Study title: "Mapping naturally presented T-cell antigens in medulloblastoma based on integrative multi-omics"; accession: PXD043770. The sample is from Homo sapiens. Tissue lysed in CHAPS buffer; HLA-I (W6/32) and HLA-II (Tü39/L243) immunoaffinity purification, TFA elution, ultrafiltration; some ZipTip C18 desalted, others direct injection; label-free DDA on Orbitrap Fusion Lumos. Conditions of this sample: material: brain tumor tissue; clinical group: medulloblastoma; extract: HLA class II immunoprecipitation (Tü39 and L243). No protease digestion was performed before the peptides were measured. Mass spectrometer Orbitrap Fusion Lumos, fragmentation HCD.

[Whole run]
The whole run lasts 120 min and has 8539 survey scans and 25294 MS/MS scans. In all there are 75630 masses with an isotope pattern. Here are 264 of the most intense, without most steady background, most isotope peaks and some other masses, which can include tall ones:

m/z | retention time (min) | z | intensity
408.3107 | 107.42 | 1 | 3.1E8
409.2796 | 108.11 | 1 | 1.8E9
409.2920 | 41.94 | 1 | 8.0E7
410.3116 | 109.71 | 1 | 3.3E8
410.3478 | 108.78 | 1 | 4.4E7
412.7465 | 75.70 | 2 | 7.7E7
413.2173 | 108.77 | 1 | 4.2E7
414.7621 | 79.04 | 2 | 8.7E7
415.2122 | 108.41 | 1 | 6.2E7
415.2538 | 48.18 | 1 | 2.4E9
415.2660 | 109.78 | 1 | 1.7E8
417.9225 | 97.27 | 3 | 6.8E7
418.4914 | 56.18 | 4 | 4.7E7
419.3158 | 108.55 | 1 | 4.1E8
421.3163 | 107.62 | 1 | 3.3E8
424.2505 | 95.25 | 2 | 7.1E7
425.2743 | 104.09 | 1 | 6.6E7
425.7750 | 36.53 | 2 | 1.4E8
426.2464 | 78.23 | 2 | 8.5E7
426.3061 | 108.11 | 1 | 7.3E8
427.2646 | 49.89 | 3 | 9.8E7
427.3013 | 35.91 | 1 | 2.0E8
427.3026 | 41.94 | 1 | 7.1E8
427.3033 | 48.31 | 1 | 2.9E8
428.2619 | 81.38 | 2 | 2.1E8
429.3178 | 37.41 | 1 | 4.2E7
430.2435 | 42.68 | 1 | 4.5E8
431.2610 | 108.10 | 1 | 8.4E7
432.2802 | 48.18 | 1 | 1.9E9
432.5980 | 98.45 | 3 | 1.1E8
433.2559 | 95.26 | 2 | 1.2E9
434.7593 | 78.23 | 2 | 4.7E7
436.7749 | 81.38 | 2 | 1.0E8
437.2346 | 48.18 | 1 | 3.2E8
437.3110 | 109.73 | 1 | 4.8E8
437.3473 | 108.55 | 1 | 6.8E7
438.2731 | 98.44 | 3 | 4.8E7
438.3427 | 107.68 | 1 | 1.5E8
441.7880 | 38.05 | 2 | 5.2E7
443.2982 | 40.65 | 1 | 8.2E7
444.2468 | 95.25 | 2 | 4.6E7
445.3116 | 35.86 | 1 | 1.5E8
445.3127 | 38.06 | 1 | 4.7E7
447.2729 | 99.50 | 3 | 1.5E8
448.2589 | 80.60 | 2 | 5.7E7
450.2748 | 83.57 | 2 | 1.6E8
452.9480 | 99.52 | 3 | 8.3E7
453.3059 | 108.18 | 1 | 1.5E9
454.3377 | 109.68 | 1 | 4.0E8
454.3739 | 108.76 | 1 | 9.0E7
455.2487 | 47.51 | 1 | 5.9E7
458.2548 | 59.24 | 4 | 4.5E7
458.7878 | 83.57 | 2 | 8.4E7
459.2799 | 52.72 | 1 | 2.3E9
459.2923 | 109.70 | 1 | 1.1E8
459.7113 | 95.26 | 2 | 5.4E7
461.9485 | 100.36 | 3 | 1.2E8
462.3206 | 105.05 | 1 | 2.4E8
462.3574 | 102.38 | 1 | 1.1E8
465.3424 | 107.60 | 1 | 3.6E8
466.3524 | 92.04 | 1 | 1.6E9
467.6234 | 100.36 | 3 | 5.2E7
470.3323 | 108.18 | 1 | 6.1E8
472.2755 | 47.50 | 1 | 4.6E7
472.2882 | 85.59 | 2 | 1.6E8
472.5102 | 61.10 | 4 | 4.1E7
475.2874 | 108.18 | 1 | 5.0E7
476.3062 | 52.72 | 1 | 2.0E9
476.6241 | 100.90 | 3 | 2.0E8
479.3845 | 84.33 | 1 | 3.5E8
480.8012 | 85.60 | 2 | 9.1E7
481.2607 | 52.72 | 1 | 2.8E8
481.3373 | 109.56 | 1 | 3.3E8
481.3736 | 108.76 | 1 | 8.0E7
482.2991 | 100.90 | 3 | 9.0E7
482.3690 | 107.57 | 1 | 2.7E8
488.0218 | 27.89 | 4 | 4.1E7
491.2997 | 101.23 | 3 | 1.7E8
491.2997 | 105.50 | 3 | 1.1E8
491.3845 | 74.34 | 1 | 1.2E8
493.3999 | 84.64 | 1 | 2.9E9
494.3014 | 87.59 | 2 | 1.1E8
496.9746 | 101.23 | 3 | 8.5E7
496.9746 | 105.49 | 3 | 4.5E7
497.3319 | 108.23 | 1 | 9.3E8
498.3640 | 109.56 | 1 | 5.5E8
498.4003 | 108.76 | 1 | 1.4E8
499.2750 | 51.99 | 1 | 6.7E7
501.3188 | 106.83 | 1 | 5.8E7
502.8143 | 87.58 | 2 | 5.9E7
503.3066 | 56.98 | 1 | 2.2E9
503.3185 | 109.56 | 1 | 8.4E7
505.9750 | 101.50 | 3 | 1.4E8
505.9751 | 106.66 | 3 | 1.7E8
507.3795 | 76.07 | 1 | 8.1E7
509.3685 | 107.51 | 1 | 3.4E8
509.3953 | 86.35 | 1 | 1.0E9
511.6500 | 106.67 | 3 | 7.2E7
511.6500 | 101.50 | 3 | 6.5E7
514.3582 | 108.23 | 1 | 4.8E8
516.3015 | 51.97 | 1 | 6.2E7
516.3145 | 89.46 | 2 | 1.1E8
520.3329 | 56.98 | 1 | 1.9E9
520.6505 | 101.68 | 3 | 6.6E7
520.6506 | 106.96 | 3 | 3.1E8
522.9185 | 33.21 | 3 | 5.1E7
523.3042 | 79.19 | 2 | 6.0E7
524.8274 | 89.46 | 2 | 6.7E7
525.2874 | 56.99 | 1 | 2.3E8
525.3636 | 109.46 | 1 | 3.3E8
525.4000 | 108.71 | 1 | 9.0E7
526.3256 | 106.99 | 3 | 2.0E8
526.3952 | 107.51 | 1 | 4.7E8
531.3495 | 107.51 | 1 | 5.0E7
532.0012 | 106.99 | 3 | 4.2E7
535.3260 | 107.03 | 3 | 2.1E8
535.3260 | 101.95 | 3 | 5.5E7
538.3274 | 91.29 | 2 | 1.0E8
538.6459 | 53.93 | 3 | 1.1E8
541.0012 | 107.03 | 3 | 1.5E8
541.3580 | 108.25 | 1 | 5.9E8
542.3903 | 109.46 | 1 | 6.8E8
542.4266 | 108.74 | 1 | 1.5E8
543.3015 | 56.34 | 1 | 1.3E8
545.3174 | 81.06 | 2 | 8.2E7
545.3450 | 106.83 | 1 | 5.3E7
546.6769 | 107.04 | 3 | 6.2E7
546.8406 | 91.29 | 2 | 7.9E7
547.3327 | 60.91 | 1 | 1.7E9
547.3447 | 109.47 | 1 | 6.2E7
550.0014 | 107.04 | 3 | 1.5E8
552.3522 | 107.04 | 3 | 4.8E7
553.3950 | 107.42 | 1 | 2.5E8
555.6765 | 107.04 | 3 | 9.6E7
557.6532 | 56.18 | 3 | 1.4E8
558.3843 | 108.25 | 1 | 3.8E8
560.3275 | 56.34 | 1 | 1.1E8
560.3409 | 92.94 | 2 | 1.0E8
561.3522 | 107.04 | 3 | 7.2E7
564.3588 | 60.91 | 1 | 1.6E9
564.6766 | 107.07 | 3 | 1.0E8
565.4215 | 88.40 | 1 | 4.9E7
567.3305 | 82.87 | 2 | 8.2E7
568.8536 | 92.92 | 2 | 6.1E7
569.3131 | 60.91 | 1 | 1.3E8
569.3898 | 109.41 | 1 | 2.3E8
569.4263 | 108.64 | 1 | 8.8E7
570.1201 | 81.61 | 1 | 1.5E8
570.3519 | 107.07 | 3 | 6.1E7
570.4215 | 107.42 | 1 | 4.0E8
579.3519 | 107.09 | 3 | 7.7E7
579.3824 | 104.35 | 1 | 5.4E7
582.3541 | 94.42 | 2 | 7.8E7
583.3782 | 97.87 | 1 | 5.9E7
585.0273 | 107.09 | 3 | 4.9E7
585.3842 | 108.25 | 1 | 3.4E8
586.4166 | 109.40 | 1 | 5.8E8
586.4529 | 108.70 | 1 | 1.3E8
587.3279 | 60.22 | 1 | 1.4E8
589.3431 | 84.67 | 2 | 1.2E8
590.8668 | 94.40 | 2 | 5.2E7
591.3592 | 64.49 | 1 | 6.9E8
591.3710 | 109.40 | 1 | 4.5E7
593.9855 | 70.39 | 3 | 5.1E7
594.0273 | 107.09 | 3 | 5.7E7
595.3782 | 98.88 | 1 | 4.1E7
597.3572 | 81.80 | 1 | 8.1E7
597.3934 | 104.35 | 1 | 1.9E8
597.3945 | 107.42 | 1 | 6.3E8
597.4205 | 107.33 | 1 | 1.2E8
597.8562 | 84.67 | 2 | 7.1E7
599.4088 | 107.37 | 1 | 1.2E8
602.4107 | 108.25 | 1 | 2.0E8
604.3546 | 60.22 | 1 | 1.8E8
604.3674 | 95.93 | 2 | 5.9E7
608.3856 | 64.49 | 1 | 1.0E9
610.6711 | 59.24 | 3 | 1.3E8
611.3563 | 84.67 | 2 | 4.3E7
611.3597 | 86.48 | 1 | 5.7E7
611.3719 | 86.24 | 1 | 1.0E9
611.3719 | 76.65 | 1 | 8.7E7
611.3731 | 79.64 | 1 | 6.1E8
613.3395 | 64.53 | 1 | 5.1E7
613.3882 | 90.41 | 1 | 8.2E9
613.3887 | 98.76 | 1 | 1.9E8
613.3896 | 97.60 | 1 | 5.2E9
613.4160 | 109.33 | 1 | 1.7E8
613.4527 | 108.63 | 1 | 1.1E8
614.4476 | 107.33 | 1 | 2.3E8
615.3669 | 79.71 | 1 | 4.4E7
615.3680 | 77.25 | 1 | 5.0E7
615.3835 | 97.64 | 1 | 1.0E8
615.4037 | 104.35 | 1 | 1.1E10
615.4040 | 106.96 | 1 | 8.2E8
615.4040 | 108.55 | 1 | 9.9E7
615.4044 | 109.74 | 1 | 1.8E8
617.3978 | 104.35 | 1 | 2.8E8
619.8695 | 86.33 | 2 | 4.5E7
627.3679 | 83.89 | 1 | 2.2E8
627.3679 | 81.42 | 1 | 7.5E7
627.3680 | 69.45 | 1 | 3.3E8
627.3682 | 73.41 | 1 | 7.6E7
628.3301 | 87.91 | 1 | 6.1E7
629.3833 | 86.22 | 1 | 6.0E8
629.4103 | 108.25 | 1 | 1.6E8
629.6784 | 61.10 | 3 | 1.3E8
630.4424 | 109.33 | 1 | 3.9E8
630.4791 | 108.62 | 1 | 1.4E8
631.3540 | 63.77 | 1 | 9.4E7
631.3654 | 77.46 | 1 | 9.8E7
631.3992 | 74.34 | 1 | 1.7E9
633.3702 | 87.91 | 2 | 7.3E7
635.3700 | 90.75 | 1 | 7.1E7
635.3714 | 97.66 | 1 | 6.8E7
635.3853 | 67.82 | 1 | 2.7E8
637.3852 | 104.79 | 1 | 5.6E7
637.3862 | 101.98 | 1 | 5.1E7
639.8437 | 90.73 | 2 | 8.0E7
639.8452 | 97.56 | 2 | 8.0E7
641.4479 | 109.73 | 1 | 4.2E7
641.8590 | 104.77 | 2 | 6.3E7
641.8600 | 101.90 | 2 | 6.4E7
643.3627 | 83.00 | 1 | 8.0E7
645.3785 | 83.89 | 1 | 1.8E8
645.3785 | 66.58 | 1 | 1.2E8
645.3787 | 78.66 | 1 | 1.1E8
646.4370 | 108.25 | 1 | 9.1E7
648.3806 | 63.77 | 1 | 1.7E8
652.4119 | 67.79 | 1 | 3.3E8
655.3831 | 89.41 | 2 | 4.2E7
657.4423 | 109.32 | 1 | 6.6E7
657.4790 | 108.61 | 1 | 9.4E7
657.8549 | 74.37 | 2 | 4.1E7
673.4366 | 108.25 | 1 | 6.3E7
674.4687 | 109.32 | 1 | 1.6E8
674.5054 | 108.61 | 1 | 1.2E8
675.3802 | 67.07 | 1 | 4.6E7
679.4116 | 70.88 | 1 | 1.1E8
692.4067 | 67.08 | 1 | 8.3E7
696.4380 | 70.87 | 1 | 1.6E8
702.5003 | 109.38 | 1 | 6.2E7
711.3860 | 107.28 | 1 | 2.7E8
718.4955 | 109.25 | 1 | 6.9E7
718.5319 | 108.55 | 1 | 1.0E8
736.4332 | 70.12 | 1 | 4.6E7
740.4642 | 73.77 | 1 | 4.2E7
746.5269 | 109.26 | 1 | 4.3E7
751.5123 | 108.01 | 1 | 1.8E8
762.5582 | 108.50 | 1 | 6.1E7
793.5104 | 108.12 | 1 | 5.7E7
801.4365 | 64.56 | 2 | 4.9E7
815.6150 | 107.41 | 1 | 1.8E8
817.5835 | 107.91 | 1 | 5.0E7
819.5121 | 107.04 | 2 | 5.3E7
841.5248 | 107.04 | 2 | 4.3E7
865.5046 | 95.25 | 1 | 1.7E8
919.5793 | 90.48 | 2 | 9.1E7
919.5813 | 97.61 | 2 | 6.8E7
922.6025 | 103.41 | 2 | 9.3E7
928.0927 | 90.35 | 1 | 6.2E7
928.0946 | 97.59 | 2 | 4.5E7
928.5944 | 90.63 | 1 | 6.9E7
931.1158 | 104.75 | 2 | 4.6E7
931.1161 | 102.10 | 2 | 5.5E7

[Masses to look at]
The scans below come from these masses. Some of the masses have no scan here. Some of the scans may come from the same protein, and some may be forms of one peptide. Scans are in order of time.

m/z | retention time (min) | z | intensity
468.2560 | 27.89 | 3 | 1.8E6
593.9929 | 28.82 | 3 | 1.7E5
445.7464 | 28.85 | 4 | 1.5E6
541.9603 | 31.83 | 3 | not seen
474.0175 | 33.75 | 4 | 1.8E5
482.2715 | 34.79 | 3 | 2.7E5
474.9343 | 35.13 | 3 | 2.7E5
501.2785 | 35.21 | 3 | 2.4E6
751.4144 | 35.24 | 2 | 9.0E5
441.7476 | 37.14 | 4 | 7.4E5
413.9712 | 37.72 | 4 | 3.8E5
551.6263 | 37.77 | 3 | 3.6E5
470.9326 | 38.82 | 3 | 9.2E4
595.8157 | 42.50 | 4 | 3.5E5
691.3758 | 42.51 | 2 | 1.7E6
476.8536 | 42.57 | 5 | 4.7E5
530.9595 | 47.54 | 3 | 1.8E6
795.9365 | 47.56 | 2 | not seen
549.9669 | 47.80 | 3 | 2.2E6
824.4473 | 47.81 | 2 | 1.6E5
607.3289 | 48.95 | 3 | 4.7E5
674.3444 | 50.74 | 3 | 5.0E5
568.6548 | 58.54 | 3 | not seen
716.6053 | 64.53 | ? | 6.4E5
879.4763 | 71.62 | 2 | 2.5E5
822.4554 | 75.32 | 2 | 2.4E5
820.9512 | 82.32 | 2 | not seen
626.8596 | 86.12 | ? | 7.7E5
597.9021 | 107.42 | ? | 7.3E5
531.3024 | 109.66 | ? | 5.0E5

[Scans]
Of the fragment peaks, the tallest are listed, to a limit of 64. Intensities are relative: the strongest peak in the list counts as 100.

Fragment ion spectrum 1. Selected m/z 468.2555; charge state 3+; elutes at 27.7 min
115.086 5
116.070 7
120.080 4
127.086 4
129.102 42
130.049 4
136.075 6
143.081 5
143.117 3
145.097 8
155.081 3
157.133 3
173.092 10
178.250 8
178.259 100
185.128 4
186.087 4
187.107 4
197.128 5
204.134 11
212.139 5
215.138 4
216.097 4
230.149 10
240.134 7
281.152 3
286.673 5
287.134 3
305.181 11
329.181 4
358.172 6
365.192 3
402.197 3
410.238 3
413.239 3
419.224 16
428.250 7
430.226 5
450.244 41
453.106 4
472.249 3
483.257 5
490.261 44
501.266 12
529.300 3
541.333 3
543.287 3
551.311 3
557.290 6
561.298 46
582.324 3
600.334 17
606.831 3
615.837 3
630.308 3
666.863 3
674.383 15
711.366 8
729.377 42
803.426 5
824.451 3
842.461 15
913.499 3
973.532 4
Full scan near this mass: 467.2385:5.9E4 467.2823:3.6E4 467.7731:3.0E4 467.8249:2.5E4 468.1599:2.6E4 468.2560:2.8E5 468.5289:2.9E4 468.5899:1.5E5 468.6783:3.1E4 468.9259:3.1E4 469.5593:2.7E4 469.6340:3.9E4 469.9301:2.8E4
Matched peaks:
204.134 y2
305.181 y3
419.224 y4
490.261 y5
561.298 y6
281.152 y6^2
674.383 y7
803.426 y8
973.532 y10
551.311 y11^2
615.837 y12^2
173.092 b2
430.226 b4
501.266 b5
600.334 b6
729.377 b7
365.192 b7^2
842.461 b8
913.499 b9
187.107 y2-NH3
402.197 y4-NH3
472.249 y5-H2O
543.287 y6-H2O
329.181 y7-NH3^2
606.831 y12-H2O^2
155.081 b2-H2O
483.257 b5-H2O
582.324 b6-H2O
711.366 b7-H2O
824.451 b8-H2O
145.097 a2
115.086 internal-AA-CO
143.081 internal-AA
157.133 internal-LA-CO
185.128 internal-LA
186.087 internal-AN
212.139 internal-TK-H2O
216.097 internal-NT
230.149 internal-TK
287.134 internal-ANT
358.172 internal-AANT
413.239 internal-AVEL
428.250 internal-EKAV
Top candidate: ATEKAVELAANTKG
Certainty: confident
Source protein: Transketolase (TKT, P29401)

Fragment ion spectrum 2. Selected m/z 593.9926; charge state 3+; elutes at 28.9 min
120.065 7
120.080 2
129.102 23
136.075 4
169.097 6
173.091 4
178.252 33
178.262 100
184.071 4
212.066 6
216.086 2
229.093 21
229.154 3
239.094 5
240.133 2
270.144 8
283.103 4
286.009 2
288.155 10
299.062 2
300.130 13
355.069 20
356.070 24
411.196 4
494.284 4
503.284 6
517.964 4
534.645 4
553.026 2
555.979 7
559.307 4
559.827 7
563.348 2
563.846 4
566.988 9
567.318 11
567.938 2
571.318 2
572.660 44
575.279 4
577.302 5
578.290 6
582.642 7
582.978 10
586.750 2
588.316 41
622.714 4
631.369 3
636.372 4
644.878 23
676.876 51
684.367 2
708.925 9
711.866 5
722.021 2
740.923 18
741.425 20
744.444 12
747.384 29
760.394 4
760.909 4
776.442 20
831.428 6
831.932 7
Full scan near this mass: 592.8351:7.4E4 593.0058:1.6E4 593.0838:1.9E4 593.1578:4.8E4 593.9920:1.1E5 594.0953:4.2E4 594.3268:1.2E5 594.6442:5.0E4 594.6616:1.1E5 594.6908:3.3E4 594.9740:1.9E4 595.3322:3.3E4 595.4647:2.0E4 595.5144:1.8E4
Matched peaks:
503.284 y9^2
559.827 y10^2
676.876 y12^2
740.923 y13^2
776.442 y14^2
517.964 y14^3
555.979 y15^3
229.093 b2
300.130 b3
494.284 y9-H2O^2
644.878 y12-CH4SO^2
708.925 y13-CH4SO^2
744.444 y14-CH4SO^2
212.066 b2-NH3
283.103 b3-NH3
411.196 b4-NH3
572.660 parent-CH4SO^3
588.316 parent-NH3^3
136.075 imm Y
741.425 y13^2+i
Top candidate: NNAKYAISM(ox)ARKIGAR
Certainty: fairly confident
Source protein: Plastin-2 (LCP1, P13796)

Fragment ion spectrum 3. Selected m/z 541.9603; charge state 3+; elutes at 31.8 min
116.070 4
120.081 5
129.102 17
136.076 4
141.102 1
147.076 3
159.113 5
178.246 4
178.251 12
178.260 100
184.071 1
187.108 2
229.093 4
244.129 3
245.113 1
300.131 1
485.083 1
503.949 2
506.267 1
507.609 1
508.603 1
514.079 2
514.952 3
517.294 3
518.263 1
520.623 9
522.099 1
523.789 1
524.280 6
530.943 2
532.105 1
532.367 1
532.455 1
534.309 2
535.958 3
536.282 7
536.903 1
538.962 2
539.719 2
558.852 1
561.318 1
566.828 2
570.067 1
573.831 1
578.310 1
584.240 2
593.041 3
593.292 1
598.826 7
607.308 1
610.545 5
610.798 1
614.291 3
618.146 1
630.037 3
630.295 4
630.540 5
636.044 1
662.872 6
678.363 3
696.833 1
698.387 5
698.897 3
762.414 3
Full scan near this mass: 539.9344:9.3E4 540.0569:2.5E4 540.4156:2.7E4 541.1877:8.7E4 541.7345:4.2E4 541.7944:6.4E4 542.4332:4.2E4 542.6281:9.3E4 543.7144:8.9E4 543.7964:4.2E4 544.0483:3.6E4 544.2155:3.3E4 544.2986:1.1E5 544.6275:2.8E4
Against scan 2, the neutral mass is about 156.10 Da lighter. Shared peaks include that scan's b2 and b3. Shifted by that mass, divided by the ion's charge: scan 2's y12^2 to 598.826 (y11^2 here), y13^2 to 662.872 (y12^2 here), y14^2 to 698.387 (y13^2 here).
Matched peaks:
147.076 y2
517.294 y10^2
598.826 y11^2
662.872 y12^2
698.387 y13^2
229.093 b2
300.131 b3
566.828 y11-CH4SO^2
520.623 parent-CH4SO^3
535.958 parent-H2O^3
536.282 parent-NH3^3
136.076 imm Y
Top candidate: NNAKYAISM(ox)ARKIGA
Certainty: fairly confident
Source protein: Plastin-2 (LCP1, P13796)

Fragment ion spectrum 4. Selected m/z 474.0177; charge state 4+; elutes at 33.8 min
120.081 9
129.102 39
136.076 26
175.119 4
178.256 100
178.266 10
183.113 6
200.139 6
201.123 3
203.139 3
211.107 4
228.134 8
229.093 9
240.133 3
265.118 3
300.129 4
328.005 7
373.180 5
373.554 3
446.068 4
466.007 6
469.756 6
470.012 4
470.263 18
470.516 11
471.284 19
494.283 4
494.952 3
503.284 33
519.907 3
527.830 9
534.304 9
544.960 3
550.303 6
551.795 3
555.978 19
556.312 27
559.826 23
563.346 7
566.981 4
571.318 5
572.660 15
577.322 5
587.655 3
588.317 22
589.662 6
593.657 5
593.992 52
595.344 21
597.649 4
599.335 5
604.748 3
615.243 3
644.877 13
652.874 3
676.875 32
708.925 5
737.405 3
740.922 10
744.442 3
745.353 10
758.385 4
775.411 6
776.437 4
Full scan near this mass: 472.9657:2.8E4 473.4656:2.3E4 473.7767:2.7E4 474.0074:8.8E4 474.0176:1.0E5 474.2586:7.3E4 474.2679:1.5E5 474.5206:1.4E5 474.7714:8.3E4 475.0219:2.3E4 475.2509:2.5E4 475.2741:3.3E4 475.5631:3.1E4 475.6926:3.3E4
Relative to scan 2, this peptide measures about 113.09 Da heavier. Recurring here: that scan's y9^2, y10^2, y12^2, y13^2, y14^2 and y15^3.
Matched peaks:
175.119 y1
503.284 y9^2
559.826 y10^2
373.554 y10^3
595.344 y11^2
676.875 y12^2
740.922 y13^2
494.283 y13^3
776.437 y14^2
555.978 y15^3
593.992 y16^3
228.134 b2
775.411 b7
471.284 y9-CH4SO^2
527.830 y10-CH4SO^2
563.346 y11-CH4SO^2
644.877 y12-CH4SO^2
708.925 y13-CH4SO^2
744.442 y14-CH4SO^2
211.107 b2-NH3
758.385 b7-NH3
200.139 a2
469.756 parent-NH3^4
300.129 internal-NNA
136.076 imm Y
470.012 parent-NH3^4+i
556.312 y15^3+i
Top candidate: LNNAKYAISM(ox)ARKIGAR
Certainty: confident
Source protein: Plastin-2 (LCP1, P13796)

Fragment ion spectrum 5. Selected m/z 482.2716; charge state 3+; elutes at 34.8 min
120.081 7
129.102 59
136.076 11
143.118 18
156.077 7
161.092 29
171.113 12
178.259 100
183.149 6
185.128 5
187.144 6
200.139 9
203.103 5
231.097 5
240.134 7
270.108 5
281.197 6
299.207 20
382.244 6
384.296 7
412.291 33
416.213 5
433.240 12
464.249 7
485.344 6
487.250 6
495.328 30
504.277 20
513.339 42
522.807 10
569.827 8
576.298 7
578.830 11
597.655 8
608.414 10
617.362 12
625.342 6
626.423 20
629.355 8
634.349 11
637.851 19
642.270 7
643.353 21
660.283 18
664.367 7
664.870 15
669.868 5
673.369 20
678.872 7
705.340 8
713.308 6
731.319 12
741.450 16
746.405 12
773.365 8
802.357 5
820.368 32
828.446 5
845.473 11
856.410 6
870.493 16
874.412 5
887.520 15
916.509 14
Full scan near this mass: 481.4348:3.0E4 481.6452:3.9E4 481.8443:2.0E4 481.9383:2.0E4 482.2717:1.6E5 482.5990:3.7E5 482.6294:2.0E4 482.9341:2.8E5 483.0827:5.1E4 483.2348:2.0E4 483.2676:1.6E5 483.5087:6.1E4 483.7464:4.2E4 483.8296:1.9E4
Matched peaks:
433.240 y4
504.277 y5
617.362 y6
746.405 y7
845.473 y8
916.509 y9
522.807 y10^2
637.851 y12^2
673.369 y13^2
171.113 b2
828.446 b8
129.102 y1-H2O
416.213 y4-NH3
487.250 y5-NH3
664.367 y13-H2O^2
143.118 a2
Top candidate: VATEKAVELAANTK
Certainty: confident
Source protein: Transketolase (TKT, P29401)
Probable co-eluting peptide: KAVLTIDEKGTEAA/3 at m/z 482.60, with y2 161.092, b2 200.139, b3 299.207, b4 412.291, b5 513.339, y6 576.298, b6 626.423, y7 705.340, b7 741.450, y8 820.368, b8 870.493

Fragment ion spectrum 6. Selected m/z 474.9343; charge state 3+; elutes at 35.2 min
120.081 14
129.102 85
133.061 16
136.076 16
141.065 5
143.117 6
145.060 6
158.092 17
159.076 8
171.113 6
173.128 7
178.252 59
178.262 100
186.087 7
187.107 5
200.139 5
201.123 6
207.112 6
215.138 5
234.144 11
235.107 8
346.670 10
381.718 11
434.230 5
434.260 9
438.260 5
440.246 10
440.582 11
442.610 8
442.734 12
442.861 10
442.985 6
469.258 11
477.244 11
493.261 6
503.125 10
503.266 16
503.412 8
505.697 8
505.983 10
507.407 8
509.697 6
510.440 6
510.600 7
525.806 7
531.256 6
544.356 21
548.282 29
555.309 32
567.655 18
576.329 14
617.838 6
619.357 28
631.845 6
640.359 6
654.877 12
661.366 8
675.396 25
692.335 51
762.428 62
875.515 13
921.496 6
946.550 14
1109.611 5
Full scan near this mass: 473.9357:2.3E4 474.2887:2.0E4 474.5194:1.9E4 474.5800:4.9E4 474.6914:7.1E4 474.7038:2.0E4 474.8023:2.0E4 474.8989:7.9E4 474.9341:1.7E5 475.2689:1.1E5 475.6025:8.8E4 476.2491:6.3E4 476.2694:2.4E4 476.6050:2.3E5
Matched peaks:
544.356 y5
675.396 y6
762.428 y7
381.718 y7^2
875.515 y8
438.260 y8^2
946.550 y9
1109.611 y10
555.309 y10^2
619.357 y11^2
654.877 y12^2
186.087 b2
477.244 b4
548.282 b5
661.366 b6
617.838 b11^2
171.113 y2-H2O
531.256 b5-NH3
158.092 a2
469.258 parent-NH3^3
136.076 imm Y
Top candidate: NAKYAISMARKIG
Certainty: confident
Source protein: Plastin-2 (LCP1, P13796)

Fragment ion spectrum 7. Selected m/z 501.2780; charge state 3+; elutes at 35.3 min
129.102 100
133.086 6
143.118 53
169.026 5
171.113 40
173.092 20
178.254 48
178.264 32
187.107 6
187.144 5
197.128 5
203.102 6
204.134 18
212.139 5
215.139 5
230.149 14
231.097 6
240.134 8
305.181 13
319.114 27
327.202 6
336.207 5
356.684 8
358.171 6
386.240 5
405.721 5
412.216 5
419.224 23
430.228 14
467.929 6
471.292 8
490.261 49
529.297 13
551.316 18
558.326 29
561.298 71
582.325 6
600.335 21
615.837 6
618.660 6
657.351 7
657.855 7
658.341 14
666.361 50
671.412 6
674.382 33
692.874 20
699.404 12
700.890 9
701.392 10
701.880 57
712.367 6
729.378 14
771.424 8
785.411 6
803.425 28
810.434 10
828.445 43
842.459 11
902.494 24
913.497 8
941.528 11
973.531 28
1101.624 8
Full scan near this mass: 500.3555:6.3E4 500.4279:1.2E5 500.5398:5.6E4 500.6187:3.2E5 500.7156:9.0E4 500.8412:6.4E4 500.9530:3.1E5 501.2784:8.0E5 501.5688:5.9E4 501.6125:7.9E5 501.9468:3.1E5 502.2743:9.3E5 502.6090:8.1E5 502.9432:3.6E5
Compared with scan 5, this peptide measures about 57.02 Da heavier. Recurring here: that scan's b2 and b8. Moved by the same mass: scan 5's y4 to 490.261 (y5 here), y5 to 561.298 (y6 here), y6 to 674.382 (y7 here), y7 to 803.425 (y8 here), y8 to 902.494 (y9 here).
Matched peaks:
204.134 y2
305.181 y3
419.224 y4
490.261 y5
561.298 y6
674.382 y7
803.425 y8
902.494 y9
973.531 y10
1101.624 y11
551.316 y11^2
615.837 y12^2
666.361 y13^2
701.880 y14^2
171.113 b2
529.297 b5
600.335 b6
699.404 b7
828.445 b8
941.528 b9
187.107 y2-NH3
657.351 y7-NH3
785.411 y8-H2O
692.874 y14-H2O^2
582.325 b6-H2O
810.434 b8-H2O
405.721 b8-H2O^2
143.118 a2
671.412 a7
173.092 internal-AT
203.102 internal-TE-CO
212.139 internal-TK-H2O
230.149 internal-TK
231.097 internal-TE
358.171 internal-AANT
430.228 internal-ATEK
Top candidate: VATEKAVELAANTKG
Certainty: confident
Source protein: Transketolase (TKT, P29401)

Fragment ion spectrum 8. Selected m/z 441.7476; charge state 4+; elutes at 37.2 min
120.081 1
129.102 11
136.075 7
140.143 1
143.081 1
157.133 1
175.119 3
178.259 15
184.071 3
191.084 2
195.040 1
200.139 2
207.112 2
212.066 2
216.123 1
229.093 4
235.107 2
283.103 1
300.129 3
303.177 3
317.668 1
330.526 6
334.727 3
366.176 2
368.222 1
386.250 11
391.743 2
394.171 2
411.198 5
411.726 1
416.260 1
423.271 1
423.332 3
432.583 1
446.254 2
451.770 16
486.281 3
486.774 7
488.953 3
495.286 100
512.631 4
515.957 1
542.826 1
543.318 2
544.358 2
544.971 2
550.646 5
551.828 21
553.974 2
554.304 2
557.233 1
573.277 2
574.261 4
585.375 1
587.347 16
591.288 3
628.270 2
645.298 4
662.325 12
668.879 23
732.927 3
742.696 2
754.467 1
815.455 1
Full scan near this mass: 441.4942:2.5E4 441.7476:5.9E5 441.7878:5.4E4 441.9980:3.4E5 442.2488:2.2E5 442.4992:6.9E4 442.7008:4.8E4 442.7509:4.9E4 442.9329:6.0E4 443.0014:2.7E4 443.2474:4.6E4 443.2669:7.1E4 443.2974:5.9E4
Compared with scan 2, this peptide measures about 15.99 Da lighter. Shared peaks include scan 2's b2 and b3. Moved by the same mass, divided by the ion's charge: scan 2's y9^2 to 495.286, y10^2 to 551.828, y12^2 to 668.879, y13^2 to 732.927, y14^3 to 512.631.
Matched peaks:
175.119 y1
303.177 y3
416.260 y4
544.358 y5
386.250 y7^2
451.770 y8^2
495.286 y9^2
330.526 y9^3
551.828 y10^2
368.222 y10^3
587.347 y11^2
668.879 y12^2
446.254 y12^3
732.927 y13^2
488.953 y13^3
512.631 y14^3
550.646 y15^3
229.093 b2
300.129 b3
591.288 b5
662.325 b6
754.467 y7-NH3
486.281 y9-H2O^2
486.774 y9-NH3^2
542.826 y10-H2O^2
543.318 y10-NH3^2
212.066 b2-NH3
283.103 b3-NH3
411.198 b4-NH3
573.277 b5-H2O
574.261 b5-NH3
645.298 b6-NH3
200.139 internal-AK
207.112 internal-YA-CO
235.107 internal-YA
136.075 imm Y
Top candidate: NNAKYAISMARKIGAR
Certainty: confident
Source protein: Plastin-2 (LCP1, P13796)

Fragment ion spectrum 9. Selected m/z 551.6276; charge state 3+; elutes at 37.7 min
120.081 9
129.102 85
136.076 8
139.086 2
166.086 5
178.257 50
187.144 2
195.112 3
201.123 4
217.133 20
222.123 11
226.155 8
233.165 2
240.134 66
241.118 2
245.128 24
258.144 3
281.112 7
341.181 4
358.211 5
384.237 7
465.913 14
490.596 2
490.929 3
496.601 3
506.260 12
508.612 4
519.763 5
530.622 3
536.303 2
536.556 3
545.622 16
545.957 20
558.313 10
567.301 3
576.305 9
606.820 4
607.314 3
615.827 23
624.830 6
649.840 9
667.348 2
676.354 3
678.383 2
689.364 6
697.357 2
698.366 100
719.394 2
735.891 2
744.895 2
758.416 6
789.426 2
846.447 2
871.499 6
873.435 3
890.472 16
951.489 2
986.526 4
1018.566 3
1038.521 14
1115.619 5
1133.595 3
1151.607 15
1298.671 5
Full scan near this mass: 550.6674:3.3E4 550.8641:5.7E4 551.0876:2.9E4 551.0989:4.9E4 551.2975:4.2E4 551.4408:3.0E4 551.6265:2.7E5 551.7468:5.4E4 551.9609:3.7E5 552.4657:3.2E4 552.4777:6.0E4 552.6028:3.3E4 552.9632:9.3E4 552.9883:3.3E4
Matched peaks:
166.086 y1
281.112 y2
506.260 y4
607.314 y5
951.489 y8
1038.521 y9
519.763 y9^2
1151.607 y10
576.305 y10^2
1298.671 y11
649.840 y11^2
698.366 y12^2
465.913 y12^3
508.612 y13^3
258.144 b2
846.447 y7-H2O
1133.595 y10-H2O
567.301 y10-H2O^2
689.364 y12-H2O^2
240.134 b2-H2O
241.118 b2-NH3
545.622 parent-H2O^3
201.123 internal-IS
217.133 internal-PF-CO
226.155 internal-KP
245.128 internal-PF
341.181 internal-PKD
358.211 internal-PFI
120.081 imm F
545.957 parent-H2O^3+i
Top candidate: EKPFISSRTTPKDF
Certainty: confident
Source protein: Kallistatin (SERPINA4, P29622)

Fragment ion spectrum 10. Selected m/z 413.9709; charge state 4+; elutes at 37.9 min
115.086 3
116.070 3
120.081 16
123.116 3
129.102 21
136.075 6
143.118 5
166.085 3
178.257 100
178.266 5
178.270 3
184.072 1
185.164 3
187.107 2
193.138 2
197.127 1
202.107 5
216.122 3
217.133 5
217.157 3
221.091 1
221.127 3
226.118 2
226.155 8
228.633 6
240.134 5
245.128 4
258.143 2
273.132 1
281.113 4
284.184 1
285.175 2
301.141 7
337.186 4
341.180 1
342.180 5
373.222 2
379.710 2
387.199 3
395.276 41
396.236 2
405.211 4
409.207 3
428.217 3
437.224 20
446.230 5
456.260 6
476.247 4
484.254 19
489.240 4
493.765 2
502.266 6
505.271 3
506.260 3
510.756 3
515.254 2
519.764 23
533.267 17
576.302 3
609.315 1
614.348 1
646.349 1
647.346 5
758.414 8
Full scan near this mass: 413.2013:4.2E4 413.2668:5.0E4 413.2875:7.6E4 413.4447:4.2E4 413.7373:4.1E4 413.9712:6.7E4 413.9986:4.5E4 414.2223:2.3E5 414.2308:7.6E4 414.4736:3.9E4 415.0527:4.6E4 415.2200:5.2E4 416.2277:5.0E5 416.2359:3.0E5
Same neutral mass as scan 9, at another charge and at about the same time. Recurring here: scan 9's b2, y1, y2, y4, y9^2 and y10^2.
Matched peaks:
166.085 y1
281.113 y2
409.207 y3
506.260 y4
476.247 y8^2
519.764 y9^2
576.302 y10^2
258.143 b2
502.266 b4
510.756 y9-H2O^2
240.134 b2-H2O
337.186 b3-H2O
484.254 b4-H2O
341.180 internal-PKD
373.222 internal-KPF
120.081 imm F
Top candidate: EKPFISSRTTPKDF
Certainty: confident
Source protein: Kallistatin (SERPINA4, P29622)

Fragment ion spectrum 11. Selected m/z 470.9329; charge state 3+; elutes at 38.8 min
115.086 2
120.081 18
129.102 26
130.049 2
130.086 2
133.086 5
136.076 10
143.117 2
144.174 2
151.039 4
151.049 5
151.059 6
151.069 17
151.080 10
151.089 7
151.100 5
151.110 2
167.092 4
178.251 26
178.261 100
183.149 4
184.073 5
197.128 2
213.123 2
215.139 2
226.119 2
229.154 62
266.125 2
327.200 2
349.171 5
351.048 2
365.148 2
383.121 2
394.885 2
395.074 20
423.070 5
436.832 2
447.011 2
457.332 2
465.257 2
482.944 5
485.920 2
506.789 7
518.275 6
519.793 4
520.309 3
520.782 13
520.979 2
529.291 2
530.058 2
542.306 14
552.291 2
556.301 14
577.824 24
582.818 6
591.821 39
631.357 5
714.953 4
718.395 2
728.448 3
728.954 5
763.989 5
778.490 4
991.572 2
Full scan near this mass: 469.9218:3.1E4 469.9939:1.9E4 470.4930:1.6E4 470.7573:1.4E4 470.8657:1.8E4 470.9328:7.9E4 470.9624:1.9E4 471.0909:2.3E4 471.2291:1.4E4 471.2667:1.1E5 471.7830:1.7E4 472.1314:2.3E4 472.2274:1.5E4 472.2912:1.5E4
Matched peaks:
229.154 y2
518.275 b4
631.357 b5
718.395 b6
520.782 b9^2
556.301 b10^2
591.821 b11^2
582.818 b11-H2O^2
465.257 parent-NH3^3
266.125 internal-GHA
120.081 imm F
Top candidate: DRFVLSKGHAAPI
Certainty: confident
Source protein: Transketolase (TKT, P29401)

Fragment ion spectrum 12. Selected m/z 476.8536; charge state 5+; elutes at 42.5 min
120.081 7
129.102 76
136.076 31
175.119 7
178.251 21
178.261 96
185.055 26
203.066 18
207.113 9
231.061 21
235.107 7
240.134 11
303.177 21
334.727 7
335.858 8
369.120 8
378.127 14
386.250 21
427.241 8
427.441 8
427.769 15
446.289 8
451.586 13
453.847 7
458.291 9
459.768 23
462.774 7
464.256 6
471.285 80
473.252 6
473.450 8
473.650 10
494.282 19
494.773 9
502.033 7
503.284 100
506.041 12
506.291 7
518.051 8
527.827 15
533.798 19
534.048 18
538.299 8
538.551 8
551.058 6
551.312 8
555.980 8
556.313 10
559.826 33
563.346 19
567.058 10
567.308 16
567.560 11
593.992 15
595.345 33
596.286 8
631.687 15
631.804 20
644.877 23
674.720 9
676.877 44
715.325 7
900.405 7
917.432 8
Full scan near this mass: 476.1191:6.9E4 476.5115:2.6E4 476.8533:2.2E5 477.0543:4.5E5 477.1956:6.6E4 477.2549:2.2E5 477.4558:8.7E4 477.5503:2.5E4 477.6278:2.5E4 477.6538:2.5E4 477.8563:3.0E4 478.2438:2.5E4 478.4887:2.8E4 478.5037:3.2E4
Compared with scan 4, this peptide measures about 487.19 Da heavier. Shared peaks include that scan's y1, y9^2, y10^2, y11^2, y12^2, y13^3, y15^3 and y16^3. Moved by the same mass: scan 4's b2 to 715.325 (b6 here).
Matched peaks:
175.119 y1
303.177 y3
386.250 y7^2
459.768 y8^2
503.284 y9^2
335.858 y9^3
559.826 y10^2
595.345 y11^2
676.877 y12^2
451.586 y12^3
494.282 y13^3
555.980 y15^3
593.992 y16^3
631.687 y17^3
453.847 y20^5
231.061 b2
715.325 b6
900.405 b8
596.286 b10^2
631.804 b11^2
427.769 y8-CH4SO^2
471.285 y9-CH4SO^2
494.773 y9-NH3^2
527.827 y10-CH4SO^2
551.312 y10-NH3^2
563.346 y11-CH4SO^2
644.877 y12-CH4SO^2
203.066 a2
473.252 parent-H2O^5
473.450 parent-NH3^5
207.113 internal-YA-CO
235.107 internal-YA
136.076 imm Y
473.650 parent-NH3^5+i
556.313 y15^3+i
Top candidate: DDEKLNNAKYAISM(ox)ARKIGAR
Certainty: confident
Source protein: Plastin-2 (LCP1, P13796)

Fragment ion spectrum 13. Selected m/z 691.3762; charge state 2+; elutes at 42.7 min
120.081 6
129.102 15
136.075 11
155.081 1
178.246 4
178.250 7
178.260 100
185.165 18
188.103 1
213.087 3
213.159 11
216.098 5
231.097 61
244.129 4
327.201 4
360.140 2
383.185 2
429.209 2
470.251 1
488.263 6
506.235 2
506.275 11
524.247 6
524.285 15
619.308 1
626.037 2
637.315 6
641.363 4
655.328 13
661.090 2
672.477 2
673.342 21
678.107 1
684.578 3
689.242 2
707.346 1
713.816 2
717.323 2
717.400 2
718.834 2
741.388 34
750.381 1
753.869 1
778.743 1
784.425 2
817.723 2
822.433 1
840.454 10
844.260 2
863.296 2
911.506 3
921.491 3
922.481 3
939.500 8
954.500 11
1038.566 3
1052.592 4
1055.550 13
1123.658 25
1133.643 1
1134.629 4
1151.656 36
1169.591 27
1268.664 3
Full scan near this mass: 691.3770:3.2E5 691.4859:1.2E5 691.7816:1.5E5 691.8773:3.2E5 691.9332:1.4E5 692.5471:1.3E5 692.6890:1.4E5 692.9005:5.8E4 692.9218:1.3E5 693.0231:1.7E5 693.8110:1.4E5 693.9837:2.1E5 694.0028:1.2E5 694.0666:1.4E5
Matched peaks:
231.097 y2
741.388 y7
840.454 y8
954.500 y9
1055.550 y10
1169.591 y11
1268.664 y12
213.159 b2
327.201 b3
641.363 b6
1052.592 b10
1151.656 b11
213.087 y2-H2O
524.285 b5-H2O
1133.643 b11-H2O
1134.629 b11-NH3
185.165 a2
1123.658 a11
188.103 internal-NT-CO
216.098 internal-NT
429.209 internal-VNTN
Top candidate: IVNTNVPRASVPD
Certainty: confident
Source protein: Macrophage migration inhibitory factor (MIF, P14174)

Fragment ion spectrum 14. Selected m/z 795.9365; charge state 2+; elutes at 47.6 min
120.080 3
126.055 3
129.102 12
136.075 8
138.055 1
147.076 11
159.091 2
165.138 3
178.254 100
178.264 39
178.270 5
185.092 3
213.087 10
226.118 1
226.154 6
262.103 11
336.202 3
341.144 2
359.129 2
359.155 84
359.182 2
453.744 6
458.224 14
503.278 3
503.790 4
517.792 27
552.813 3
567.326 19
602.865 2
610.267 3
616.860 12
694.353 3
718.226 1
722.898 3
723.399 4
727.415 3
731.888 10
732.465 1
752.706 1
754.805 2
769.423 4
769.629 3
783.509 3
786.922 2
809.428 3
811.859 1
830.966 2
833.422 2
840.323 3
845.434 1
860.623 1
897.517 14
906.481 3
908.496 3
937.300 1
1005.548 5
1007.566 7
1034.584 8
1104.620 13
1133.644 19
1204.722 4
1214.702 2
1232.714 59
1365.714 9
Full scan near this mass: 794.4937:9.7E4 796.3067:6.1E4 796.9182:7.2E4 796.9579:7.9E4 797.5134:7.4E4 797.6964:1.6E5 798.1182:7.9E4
Matched peaks:
147.076 y1
262.103 y2
359.155 y3
458.224 y4
694.353 y6
1365.714 y12
731.888 y13^2
226.154 b2
727.415 b6
897.517 b8
1034.584 b9
517.792 b9^2
1133.644 b10
567.326 b10^2
1232.714 b11
616.860 b11^2
722.898 b13^2
341.144 y3-H2O
1214.702 b11-H2O
1204.722 a11
786.922 parent-H2O^2
185.092 internal-PD-CO
213.087 internal-PD
226.118 internal-PQ
336.202 internal-VHV
136.075 imm Y
723.399 b13^2+i
Top candidate: KPPQYIAVHVVPDQ
Certainty: confident
Source protein: Macrophage migration inhibitory factor (MIF, P14174)

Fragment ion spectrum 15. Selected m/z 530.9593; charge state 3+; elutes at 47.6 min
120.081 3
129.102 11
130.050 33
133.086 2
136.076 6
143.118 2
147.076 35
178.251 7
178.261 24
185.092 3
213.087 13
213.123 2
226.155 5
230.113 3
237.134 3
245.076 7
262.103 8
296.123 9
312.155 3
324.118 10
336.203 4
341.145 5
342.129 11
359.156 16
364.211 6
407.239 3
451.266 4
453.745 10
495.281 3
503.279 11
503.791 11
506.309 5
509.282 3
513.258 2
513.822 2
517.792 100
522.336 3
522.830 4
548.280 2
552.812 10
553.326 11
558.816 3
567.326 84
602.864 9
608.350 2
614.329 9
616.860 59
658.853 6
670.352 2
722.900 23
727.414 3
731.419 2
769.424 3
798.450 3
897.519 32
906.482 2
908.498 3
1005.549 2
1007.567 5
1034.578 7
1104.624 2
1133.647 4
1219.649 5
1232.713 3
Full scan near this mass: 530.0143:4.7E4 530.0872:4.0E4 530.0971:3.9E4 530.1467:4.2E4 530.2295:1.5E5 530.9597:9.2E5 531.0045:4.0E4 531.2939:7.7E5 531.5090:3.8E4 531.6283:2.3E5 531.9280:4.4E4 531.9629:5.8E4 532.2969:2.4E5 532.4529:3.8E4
The same neutral mass as scan 14, at another charge and at about the same time. Shared peaks include that scan's b10, b10^2, b11, b11^2, b13^2, y1, y2 and y3.
Matched peaks:
147.076 y1
262.103 y2
359.156 y3
226.155 b2
451.266 b4
614.329 b5
727.414 b6
364.211 b6^2
798.450 b7
897.519 b8
1034.578 b9
517.792 b9^2
1133.647 b10
567.326 b10^2
1232.713 b11
616.860 b11^2
722.900 b13^2
130.050 y1-NH3
245.076 y2-NH3
341.145 y3-H2O
342.129 y3-NH3
509.282 b9-NH3^2
558.816 b10-NH3^2
608.350 b11-NH3^2
185.092 internal-PD-CO
213.087 internal-PD
237.134 internal-VH
312.155 internal-VPD
336.203 internal-VHV
407.239 internal-AVHV
670.352 internal-PPQYIA
136.076 imm Y
Top candidate: KPPQYIAVHVVPDQ
Certainty: confident
Source protein: Macrophage migration inhibitory factor (MIF, P14174)

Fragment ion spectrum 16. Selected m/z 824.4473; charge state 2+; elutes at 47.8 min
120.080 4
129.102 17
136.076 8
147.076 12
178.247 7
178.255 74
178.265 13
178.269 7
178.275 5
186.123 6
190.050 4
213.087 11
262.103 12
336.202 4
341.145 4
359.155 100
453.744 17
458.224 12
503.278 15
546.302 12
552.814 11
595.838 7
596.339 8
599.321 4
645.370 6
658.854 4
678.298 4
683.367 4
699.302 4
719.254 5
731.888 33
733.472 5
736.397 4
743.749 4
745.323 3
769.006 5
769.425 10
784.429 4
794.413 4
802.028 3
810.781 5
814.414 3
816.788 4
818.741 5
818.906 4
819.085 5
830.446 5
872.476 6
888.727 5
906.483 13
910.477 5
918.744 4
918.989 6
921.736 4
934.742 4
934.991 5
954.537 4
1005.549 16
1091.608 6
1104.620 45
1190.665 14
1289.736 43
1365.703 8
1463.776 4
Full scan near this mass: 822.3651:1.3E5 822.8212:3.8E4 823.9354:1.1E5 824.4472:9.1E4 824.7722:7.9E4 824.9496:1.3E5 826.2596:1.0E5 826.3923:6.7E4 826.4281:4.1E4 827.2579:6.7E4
Compared with scan 14, this peptide measures about 57.02 Da heavier. The peaks in common include that scan's y1, y2, y3, y4, y12 and y13^2. Shifted by that mass, divided by the ion's charge: scan 14's b6 to 784.429 (b7 here), b8 to 954.537 (b9 here), b9^2 to 546.302 (b10^2 here), b10 to 1190.665 (b11 here), b10^2 to 595.838 (b11^2 here).
Matched peaks:
147.076 y1
262.103 y2
359.155 y3
458.224 y4
1365.703 y12
683.367 y12^2
731.888 y13^2
186.123 b2
784.429 b7
954.537 b9
546.302 b10^2
1190.665 b11
595.838 b11^2
1289.736 b12
645.370 b12^2
341.145 y3-H2O
213.087 internal-PD
336.202 internal-VHV
599.321 internal-PPQYI
136.076 imm Y
596.339 b11^2+i
Top candidate: GKPPQYIAVHVVPDQ
Certainty: confident
Source protein: Macrophage migration inhibitory factor (MIF, P14174)

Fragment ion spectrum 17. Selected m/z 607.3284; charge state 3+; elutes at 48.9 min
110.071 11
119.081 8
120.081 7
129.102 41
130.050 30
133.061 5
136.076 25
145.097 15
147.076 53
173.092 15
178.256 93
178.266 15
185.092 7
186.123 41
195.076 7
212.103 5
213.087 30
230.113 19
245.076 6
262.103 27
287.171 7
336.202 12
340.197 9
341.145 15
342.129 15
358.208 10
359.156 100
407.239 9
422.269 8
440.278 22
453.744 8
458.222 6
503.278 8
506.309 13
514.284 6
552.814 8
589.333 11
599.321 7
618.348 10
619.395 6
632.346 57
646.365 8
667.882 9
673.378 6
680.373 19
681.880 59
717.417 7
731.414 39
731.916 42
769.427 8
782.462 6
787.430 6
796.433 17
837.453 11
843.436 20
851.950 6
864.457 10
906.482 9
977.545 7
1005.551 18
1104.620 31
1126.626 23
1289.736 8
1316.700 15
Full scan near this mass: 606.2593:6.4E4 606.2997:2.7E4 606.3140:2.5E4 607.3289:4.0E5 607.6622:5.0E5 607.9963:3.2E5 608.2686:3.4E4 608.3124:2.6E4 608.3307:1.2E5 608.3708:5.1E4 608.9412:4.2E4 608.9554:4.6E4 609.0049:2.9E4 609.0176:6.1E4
Compared with scan 16, the neutral mass is about 172.08 Da heavier. Shared peaks include that scan's y1, y2, y3 and y4. Shifted by that mass, divided by the ion's charge: scan 16's b2 to 358.208 (b4 here), b9 to 1126.626 (b11 here), b10^2 to 632.346 (b12^2 here), b11^2 to 681.880 (b13^2 here), b12^2 to 731.414 (b14^2 here).
Matched peaks:
147.076 y1
262.103 y2
359.156 y3
458.222 y4
864.457 y8
977.545 y9
173.092 b2
230.113 b3
358.208 b4
680.373 b7
843.436 b8
514.284 b10^2
1126.626 b11
632.346 b12^2
681.880 b13^2
731.414 b14^2
837.453 b16^2
130.050 y1-NH3
245.076 y2-NH3
341.145 y3-H2O
342.129 y3-NH3
212.103 b3-H2O
340.197 b4-H2O
145.097 a2
185.092 internal-PD-CO
186.123 internal-GK
213.087 internal-PD
287.171 internal-TGK
336.202 internal-VHV
407.239 internal-AVHV
599.321 internal-PPQYI
110.071 imm H
136.076 imm Y
731.916 b14^2+i
Top candidate: ATGKPPQYIAVHVVPDQ
Certainty: confident
Source protein: Macrophage migration inhibitory factor (MIF, P14174)

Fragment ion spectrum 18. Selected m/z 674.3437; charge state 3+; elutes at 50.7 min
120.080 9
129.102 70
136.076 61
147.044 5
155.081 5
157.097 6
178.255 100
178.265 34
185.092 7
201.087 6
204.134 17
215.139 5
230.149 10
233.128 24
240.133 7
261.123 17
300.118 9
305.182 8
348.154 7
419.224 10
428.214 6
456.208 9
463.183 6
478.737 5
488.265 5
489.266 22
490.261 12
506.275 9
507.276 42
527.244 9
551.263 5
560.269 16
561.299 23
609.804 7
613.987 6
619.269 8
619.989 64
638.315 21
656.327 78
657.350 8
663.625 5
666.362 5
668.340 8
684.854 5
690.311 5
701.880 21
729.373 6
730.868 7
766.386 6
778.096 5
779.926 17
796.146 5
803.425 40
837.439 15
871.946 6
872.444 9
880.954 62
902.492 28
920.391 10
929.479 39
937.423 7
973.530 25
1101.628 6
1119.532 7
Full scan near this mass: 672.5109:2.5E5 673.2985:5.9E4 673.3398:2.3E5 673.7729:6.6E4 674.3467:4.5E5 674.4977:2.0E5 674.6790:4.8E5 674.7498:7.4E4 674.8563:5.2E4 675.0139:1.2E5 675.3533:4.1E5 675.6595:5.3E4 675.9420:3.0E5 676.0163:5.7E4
Compared with scan 7, the neutral mass is about 519.20 Da heavier. Recurring here: that scan's y5, y6, y8, y9, y10, y11, y13^2 and y14^2. Moved by the same mass: scan 7's b2 to 690.311 (b7 here), b6 to 1119.532 (b11 here).
Matched peaks:
204.134 y2
305.182 y3
419.224 y4
490.261 y5
561.299 y6
803.425 y8
902.492 y9
973.530 y10
1101.628 y11
666.362 y13^2
701.880 y14^2
779.926 y16^2
837.439 y17^2
880.954 y18^2
929.479 y19^2
619.989 y19^3
261.123 b2
348.154 b3
463.183 b4
619.269 b6
690.311 b7
920.391 b9
1119.532 b11
560.269 b11^2
609.804 b12^2
730.868 b14^2
766.386 b15^2
657.350 y7-NH3
871.946 y18-H2O^2
872.444 y18-NH3^2
551.263 b11-H2O^2
233.128 a2
668.340 parent-H2O^3
129.102 internal-GV-CO
157.097 internal-GV
185.092 internal-PS
230.149 internal-TK
300.118 internal-PSD
456.208 internal-PSDGV
527.244 internal-PSDGVA
136.076 imm Y
Top candidate: YPSDGVATEKAVELAANTKG
Certainty: confident
Source protein: Transketolase (TKT, P29401)

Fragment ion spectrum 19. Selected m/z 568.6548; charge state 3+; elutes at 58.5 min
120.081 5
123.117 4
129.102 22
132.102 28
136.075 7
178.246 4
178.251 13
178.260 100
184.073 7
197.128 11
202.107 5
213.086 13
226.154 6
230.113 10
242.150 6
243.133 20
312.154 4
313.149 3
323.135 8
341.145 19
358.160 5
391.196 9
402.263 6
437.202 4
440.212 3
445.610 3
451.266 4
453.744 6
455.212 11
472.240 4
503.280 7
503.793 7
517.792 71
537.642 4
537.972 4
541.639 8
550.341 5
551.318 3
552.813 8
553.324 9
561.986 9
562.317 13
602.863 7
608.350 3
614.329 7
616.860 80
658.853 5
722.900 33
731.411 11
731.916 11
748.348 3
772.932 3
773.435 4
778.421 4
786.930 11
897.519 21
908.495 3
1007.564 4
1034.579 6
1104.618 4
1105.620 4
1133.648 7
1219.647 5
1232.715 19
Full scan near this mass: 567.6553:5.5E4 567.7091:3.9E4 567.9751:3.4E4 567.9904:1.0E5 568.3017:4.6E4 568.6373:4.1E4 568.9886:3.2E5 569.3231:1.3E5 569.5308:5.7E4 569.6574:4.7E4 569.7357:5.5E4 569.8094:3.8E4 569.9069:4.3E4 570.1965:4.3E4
Compared with scan 14, the neutral mass is about 113.08 Da heavier. Shared peaks include scan 14's b2, b8, b9, b9^2, b10, b11, b11^2 and b13^2. Shifted by that mass: that scan's y3 to 472.240 (y4 here).
Matched peaks:
132.102 y1
472.240 y4
226.154 b2
451.266 b4
614.329 b5
897.519 b8
1034.579 b9
517.792 b9^2
1133.648 b10
1232.715 b11
616.860 b11^2
722.900 b13^2
786.930 b14^2
242.150 y2-H2O
243.133 y2-NH3
358.160 y3-NH3
455.212 y4-NH3
608.350 b11-NH3^2
778.421 b14-NH3^2
197.128 internal-VP
213.086 internal-PD
312.154 internal-VPD
341.145 internal-PDQ
440.212 internal-VPDQ
136.075 imm Y
Top candidate: KPPQYIAVHVVPDQL
Certainty: confident
Source protein: Macrophage migration inhibitory factor (MIF, P14174)

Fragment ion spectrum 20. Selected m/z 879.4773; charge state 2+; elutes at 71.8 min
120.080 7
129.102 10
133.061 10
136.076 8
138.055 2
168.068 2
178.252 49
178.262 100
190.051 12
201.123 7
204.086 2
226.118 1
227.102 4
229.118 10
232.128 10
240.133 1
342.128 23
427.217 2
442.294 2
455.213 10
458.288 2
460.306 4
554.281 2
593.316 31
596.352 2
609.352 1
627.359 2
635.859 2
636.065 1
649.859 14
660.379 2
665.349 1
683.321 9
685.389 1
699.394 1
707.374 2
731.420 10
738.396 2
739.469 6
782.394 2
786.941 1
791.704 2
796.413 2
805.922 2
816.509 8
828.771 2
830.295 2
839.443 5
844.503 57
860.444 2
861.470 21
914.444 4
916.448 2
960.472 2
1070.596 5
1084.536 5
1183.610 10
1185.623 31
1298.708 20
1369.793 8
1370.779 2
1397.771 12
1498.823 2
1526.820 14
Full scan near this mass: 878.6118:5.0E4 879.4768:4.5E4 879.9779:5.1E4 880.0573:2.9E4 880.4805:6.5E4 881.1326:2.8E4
Matched peaks:
133.061 y1
232.128 y2
914.444 y8
660.379 b6
731.420 b7
844.503 b8
1070.596 b10
1185.623 b11
593.316 b11^2
1298.708 b12
649.859 b12^2
1397.771 b13
699.394 b13^2
1526.820 b14
816.509 a8
1498.823 a14
342.128 internal-PED
455.213 internal-LPED
554.281 internal-PEDLV
683.321 internal-PEDLVE
136.076 imm Y
Top candidate: IGARVYALPEDLVEVN
Certainty: confident
Source protein: Plastin-2 (LCP1, P13796)

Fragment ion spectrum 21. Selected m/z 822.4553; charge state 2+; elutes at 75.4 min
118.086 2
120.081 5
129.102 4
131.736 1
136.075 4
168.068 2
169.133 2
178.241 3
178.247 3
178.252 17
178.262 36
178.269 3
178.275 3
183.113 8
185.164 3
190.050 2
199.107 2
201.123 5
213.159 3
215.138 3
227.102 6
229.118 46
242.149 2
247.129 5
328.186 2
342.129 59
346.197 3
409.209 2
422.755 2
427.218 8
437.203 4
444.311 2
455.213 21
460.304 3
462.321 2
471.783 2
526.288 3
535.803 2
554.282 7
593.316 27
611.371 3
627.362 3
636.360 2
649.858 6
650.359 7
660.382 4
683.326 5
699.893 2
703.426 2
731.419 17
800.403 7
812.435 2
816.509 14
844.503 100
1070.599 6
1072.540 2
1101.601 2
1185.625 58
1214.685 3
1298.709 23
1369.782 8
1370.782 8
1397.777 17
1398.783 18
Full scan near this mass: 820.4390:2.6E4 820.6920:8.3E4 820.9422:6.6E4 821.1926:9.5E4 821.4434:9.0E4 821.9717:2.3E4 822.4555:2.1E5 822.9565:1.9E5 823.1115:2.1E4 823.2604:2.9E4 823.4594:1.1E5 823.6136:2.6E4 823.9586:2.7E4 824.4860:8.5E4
Relative to scan 20, the neutral mass is about 114.04 Da lighter. Shared peaks include scan 20's b7, b8, b10, b11, b11^2, b12, b12^2 and b13. Moved by the same mass: scan 20's y2 to 118.086 (y1 here), y8 to 800.403 (y7 here).
Matched peaks:
118.086 y1
247.129 y2
346.197 y3
800.403 y7
242.149 b3
660.382 b6
731.419 b7
844.503 b8
422.755 b8^2
1070.599 b10
535.803 b10^2
1185.625 b11
593.316 b11^2
1298.709 b12
649.858 b12^2
1397.777 b13
229.118 y2-H2O
328.186 y3-H2O
703.426 a7
816.509 a8
1369.782 a13
185.164 internal-LV-CO
199.107 internal-PE-CO
213.159 internal-LV
227.102 internal-PE
342.129 internal-PED
455.213 internal-LPED
554.282 internal-PEDLV
683.326 internal-PEDLVE
136.075 imm Y
650.359 b12^2+i
1370.782 a13+i
1398.783 b13+i
Top candidate: IGARVYALPEDLVEV
Certainty: confident
Source protein: Plastin-2 (LCP1, P13796) (or a close relative)

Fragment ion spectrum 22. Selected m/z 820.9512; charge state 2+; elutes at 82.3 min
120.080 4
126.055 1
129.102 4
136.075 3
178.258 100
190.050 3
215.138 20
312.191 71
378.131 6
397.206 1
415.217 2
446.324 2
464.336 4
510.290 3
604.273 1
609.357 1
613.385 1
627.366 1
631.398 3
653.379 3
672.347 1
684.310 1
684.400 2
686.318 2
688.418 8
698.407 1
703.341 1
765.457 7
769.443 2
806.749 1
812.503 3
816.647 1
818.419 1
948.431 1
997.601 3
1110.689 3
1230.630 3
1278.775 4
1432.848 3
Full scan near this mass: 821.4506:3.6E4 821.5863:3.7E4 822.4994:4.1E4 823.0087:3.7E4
Matched peaks:
215.138 y2
312.191 y3
415.217 b4
627.366 b6
698.407 b7
769.443 b8
1230.630 b12
397.206 b4-H2O
510.290 b5-H2O
609.357 b6-H2O
Top candidate: AIETIVAAM(ox)SNLVPPV
Certainty: fairly confident
Source protein: Guanine nucleotide-binding protein G(s) subunit alpha isoforms short (GNAS, P63092)

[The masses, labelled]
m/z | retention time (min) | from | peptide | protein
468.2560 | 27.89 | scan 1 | ATEKAVELAANTKG | TKT
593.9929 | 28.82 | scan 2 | NNAKYAISM(ox)ARKIGAR | LCP1
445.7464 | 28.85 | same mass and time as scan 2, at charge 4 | NNAKYAISM(ox)ARKIGAR | LCP1
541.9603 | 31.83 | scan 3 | NNAKYAISM(ox)ARKIGA | LCP1
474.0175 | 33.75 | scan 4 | LNNAKYAISM(ox)ARKIGAR | LCP1
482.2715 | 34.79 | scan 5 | VATEKAVELAANTK | TKT
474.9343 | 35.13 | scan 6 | NAKYAISMARKIG | LCP1
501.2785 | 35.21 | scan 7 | VATEKAVELAANTKG | TKT
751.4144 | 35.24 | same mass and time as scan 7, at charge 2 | VATEKAVELAANTKG | TKT
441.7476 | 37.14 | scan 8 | NNAKYAISMARKIGAR | LCP1
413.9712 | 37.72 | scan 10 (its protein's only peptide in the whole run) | EKPFISSRTTPKDF | SERPINA4 (rests on one peptide)
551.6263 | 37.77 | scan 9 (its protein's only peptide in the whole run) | EKPFISSRTTPKDF | SERPINA4 (rests on one peptide)
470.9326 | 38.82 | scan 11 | DRFVLSKGHAAPI | TKT
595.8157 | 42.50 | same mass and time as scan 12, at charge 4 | DDEKLNNAKYAISM(ox)ARKIGAR | LCP1
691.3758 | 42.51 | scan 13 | IVNTNVPRASVPD | MIF
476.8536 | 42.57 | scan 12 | DDEKLNNAKYAISM(ox)ARKIGAR | LCP1
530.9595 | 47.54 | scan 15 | KPPQYIAVHVVPDQ | MIF
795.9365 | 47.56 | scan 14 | KPPQYIAVHVVPDQ | MIF
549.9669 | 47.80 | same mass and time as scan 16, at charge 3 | GKPPQYIAVHVVPDQ | MIF
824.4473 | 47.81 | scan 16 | GKPPQYIAVHVVPDQ | MIF
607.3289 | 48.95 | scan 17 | ATGKPPQYIAVHVVPDQ | MIF
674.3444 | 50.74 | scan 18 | YPSDGVATEKAVELAANTKG | TKT
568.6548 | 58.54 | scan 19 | KPPQYIAVHVVPDQL | MIF
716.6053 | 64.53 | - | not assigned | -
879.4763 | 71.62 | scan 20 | IGARVYALPEDLVEVN | LCP1
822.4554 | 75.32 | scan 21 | IGARVYALPEDLVEV | LCP1 (or a close relative)
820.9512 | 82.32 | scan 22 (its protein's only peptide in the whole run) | AIETIVAAM(ox)SNLVPPV | GNAS (rests on one peptide)
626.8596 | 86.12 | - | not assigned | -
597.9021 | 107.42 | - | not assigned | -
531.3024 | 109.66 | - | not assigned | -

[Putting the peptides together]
- Scans 1, 5, 7, 11 and 18: 5 peptides of Transketolase (TKT, P29401). These scans cover residues 69-81 and 447-466 of its 623 residues.
- Scans 2, 3, 4, 6, 8, 12, 20 and 21: 7 peptides of Plastin-2 (LCP1, P13796). These scans cover residues 576-608 of its 627 residues. 1 of the peptides could also come from a close relative.
- Scans 13, 14, 15, 16, 17 and 19: 5 peptides of Macrophage migration inhibitory factor (MIF, P14174). These scans cover residues 5-17 and 30-47 of its 115 residues.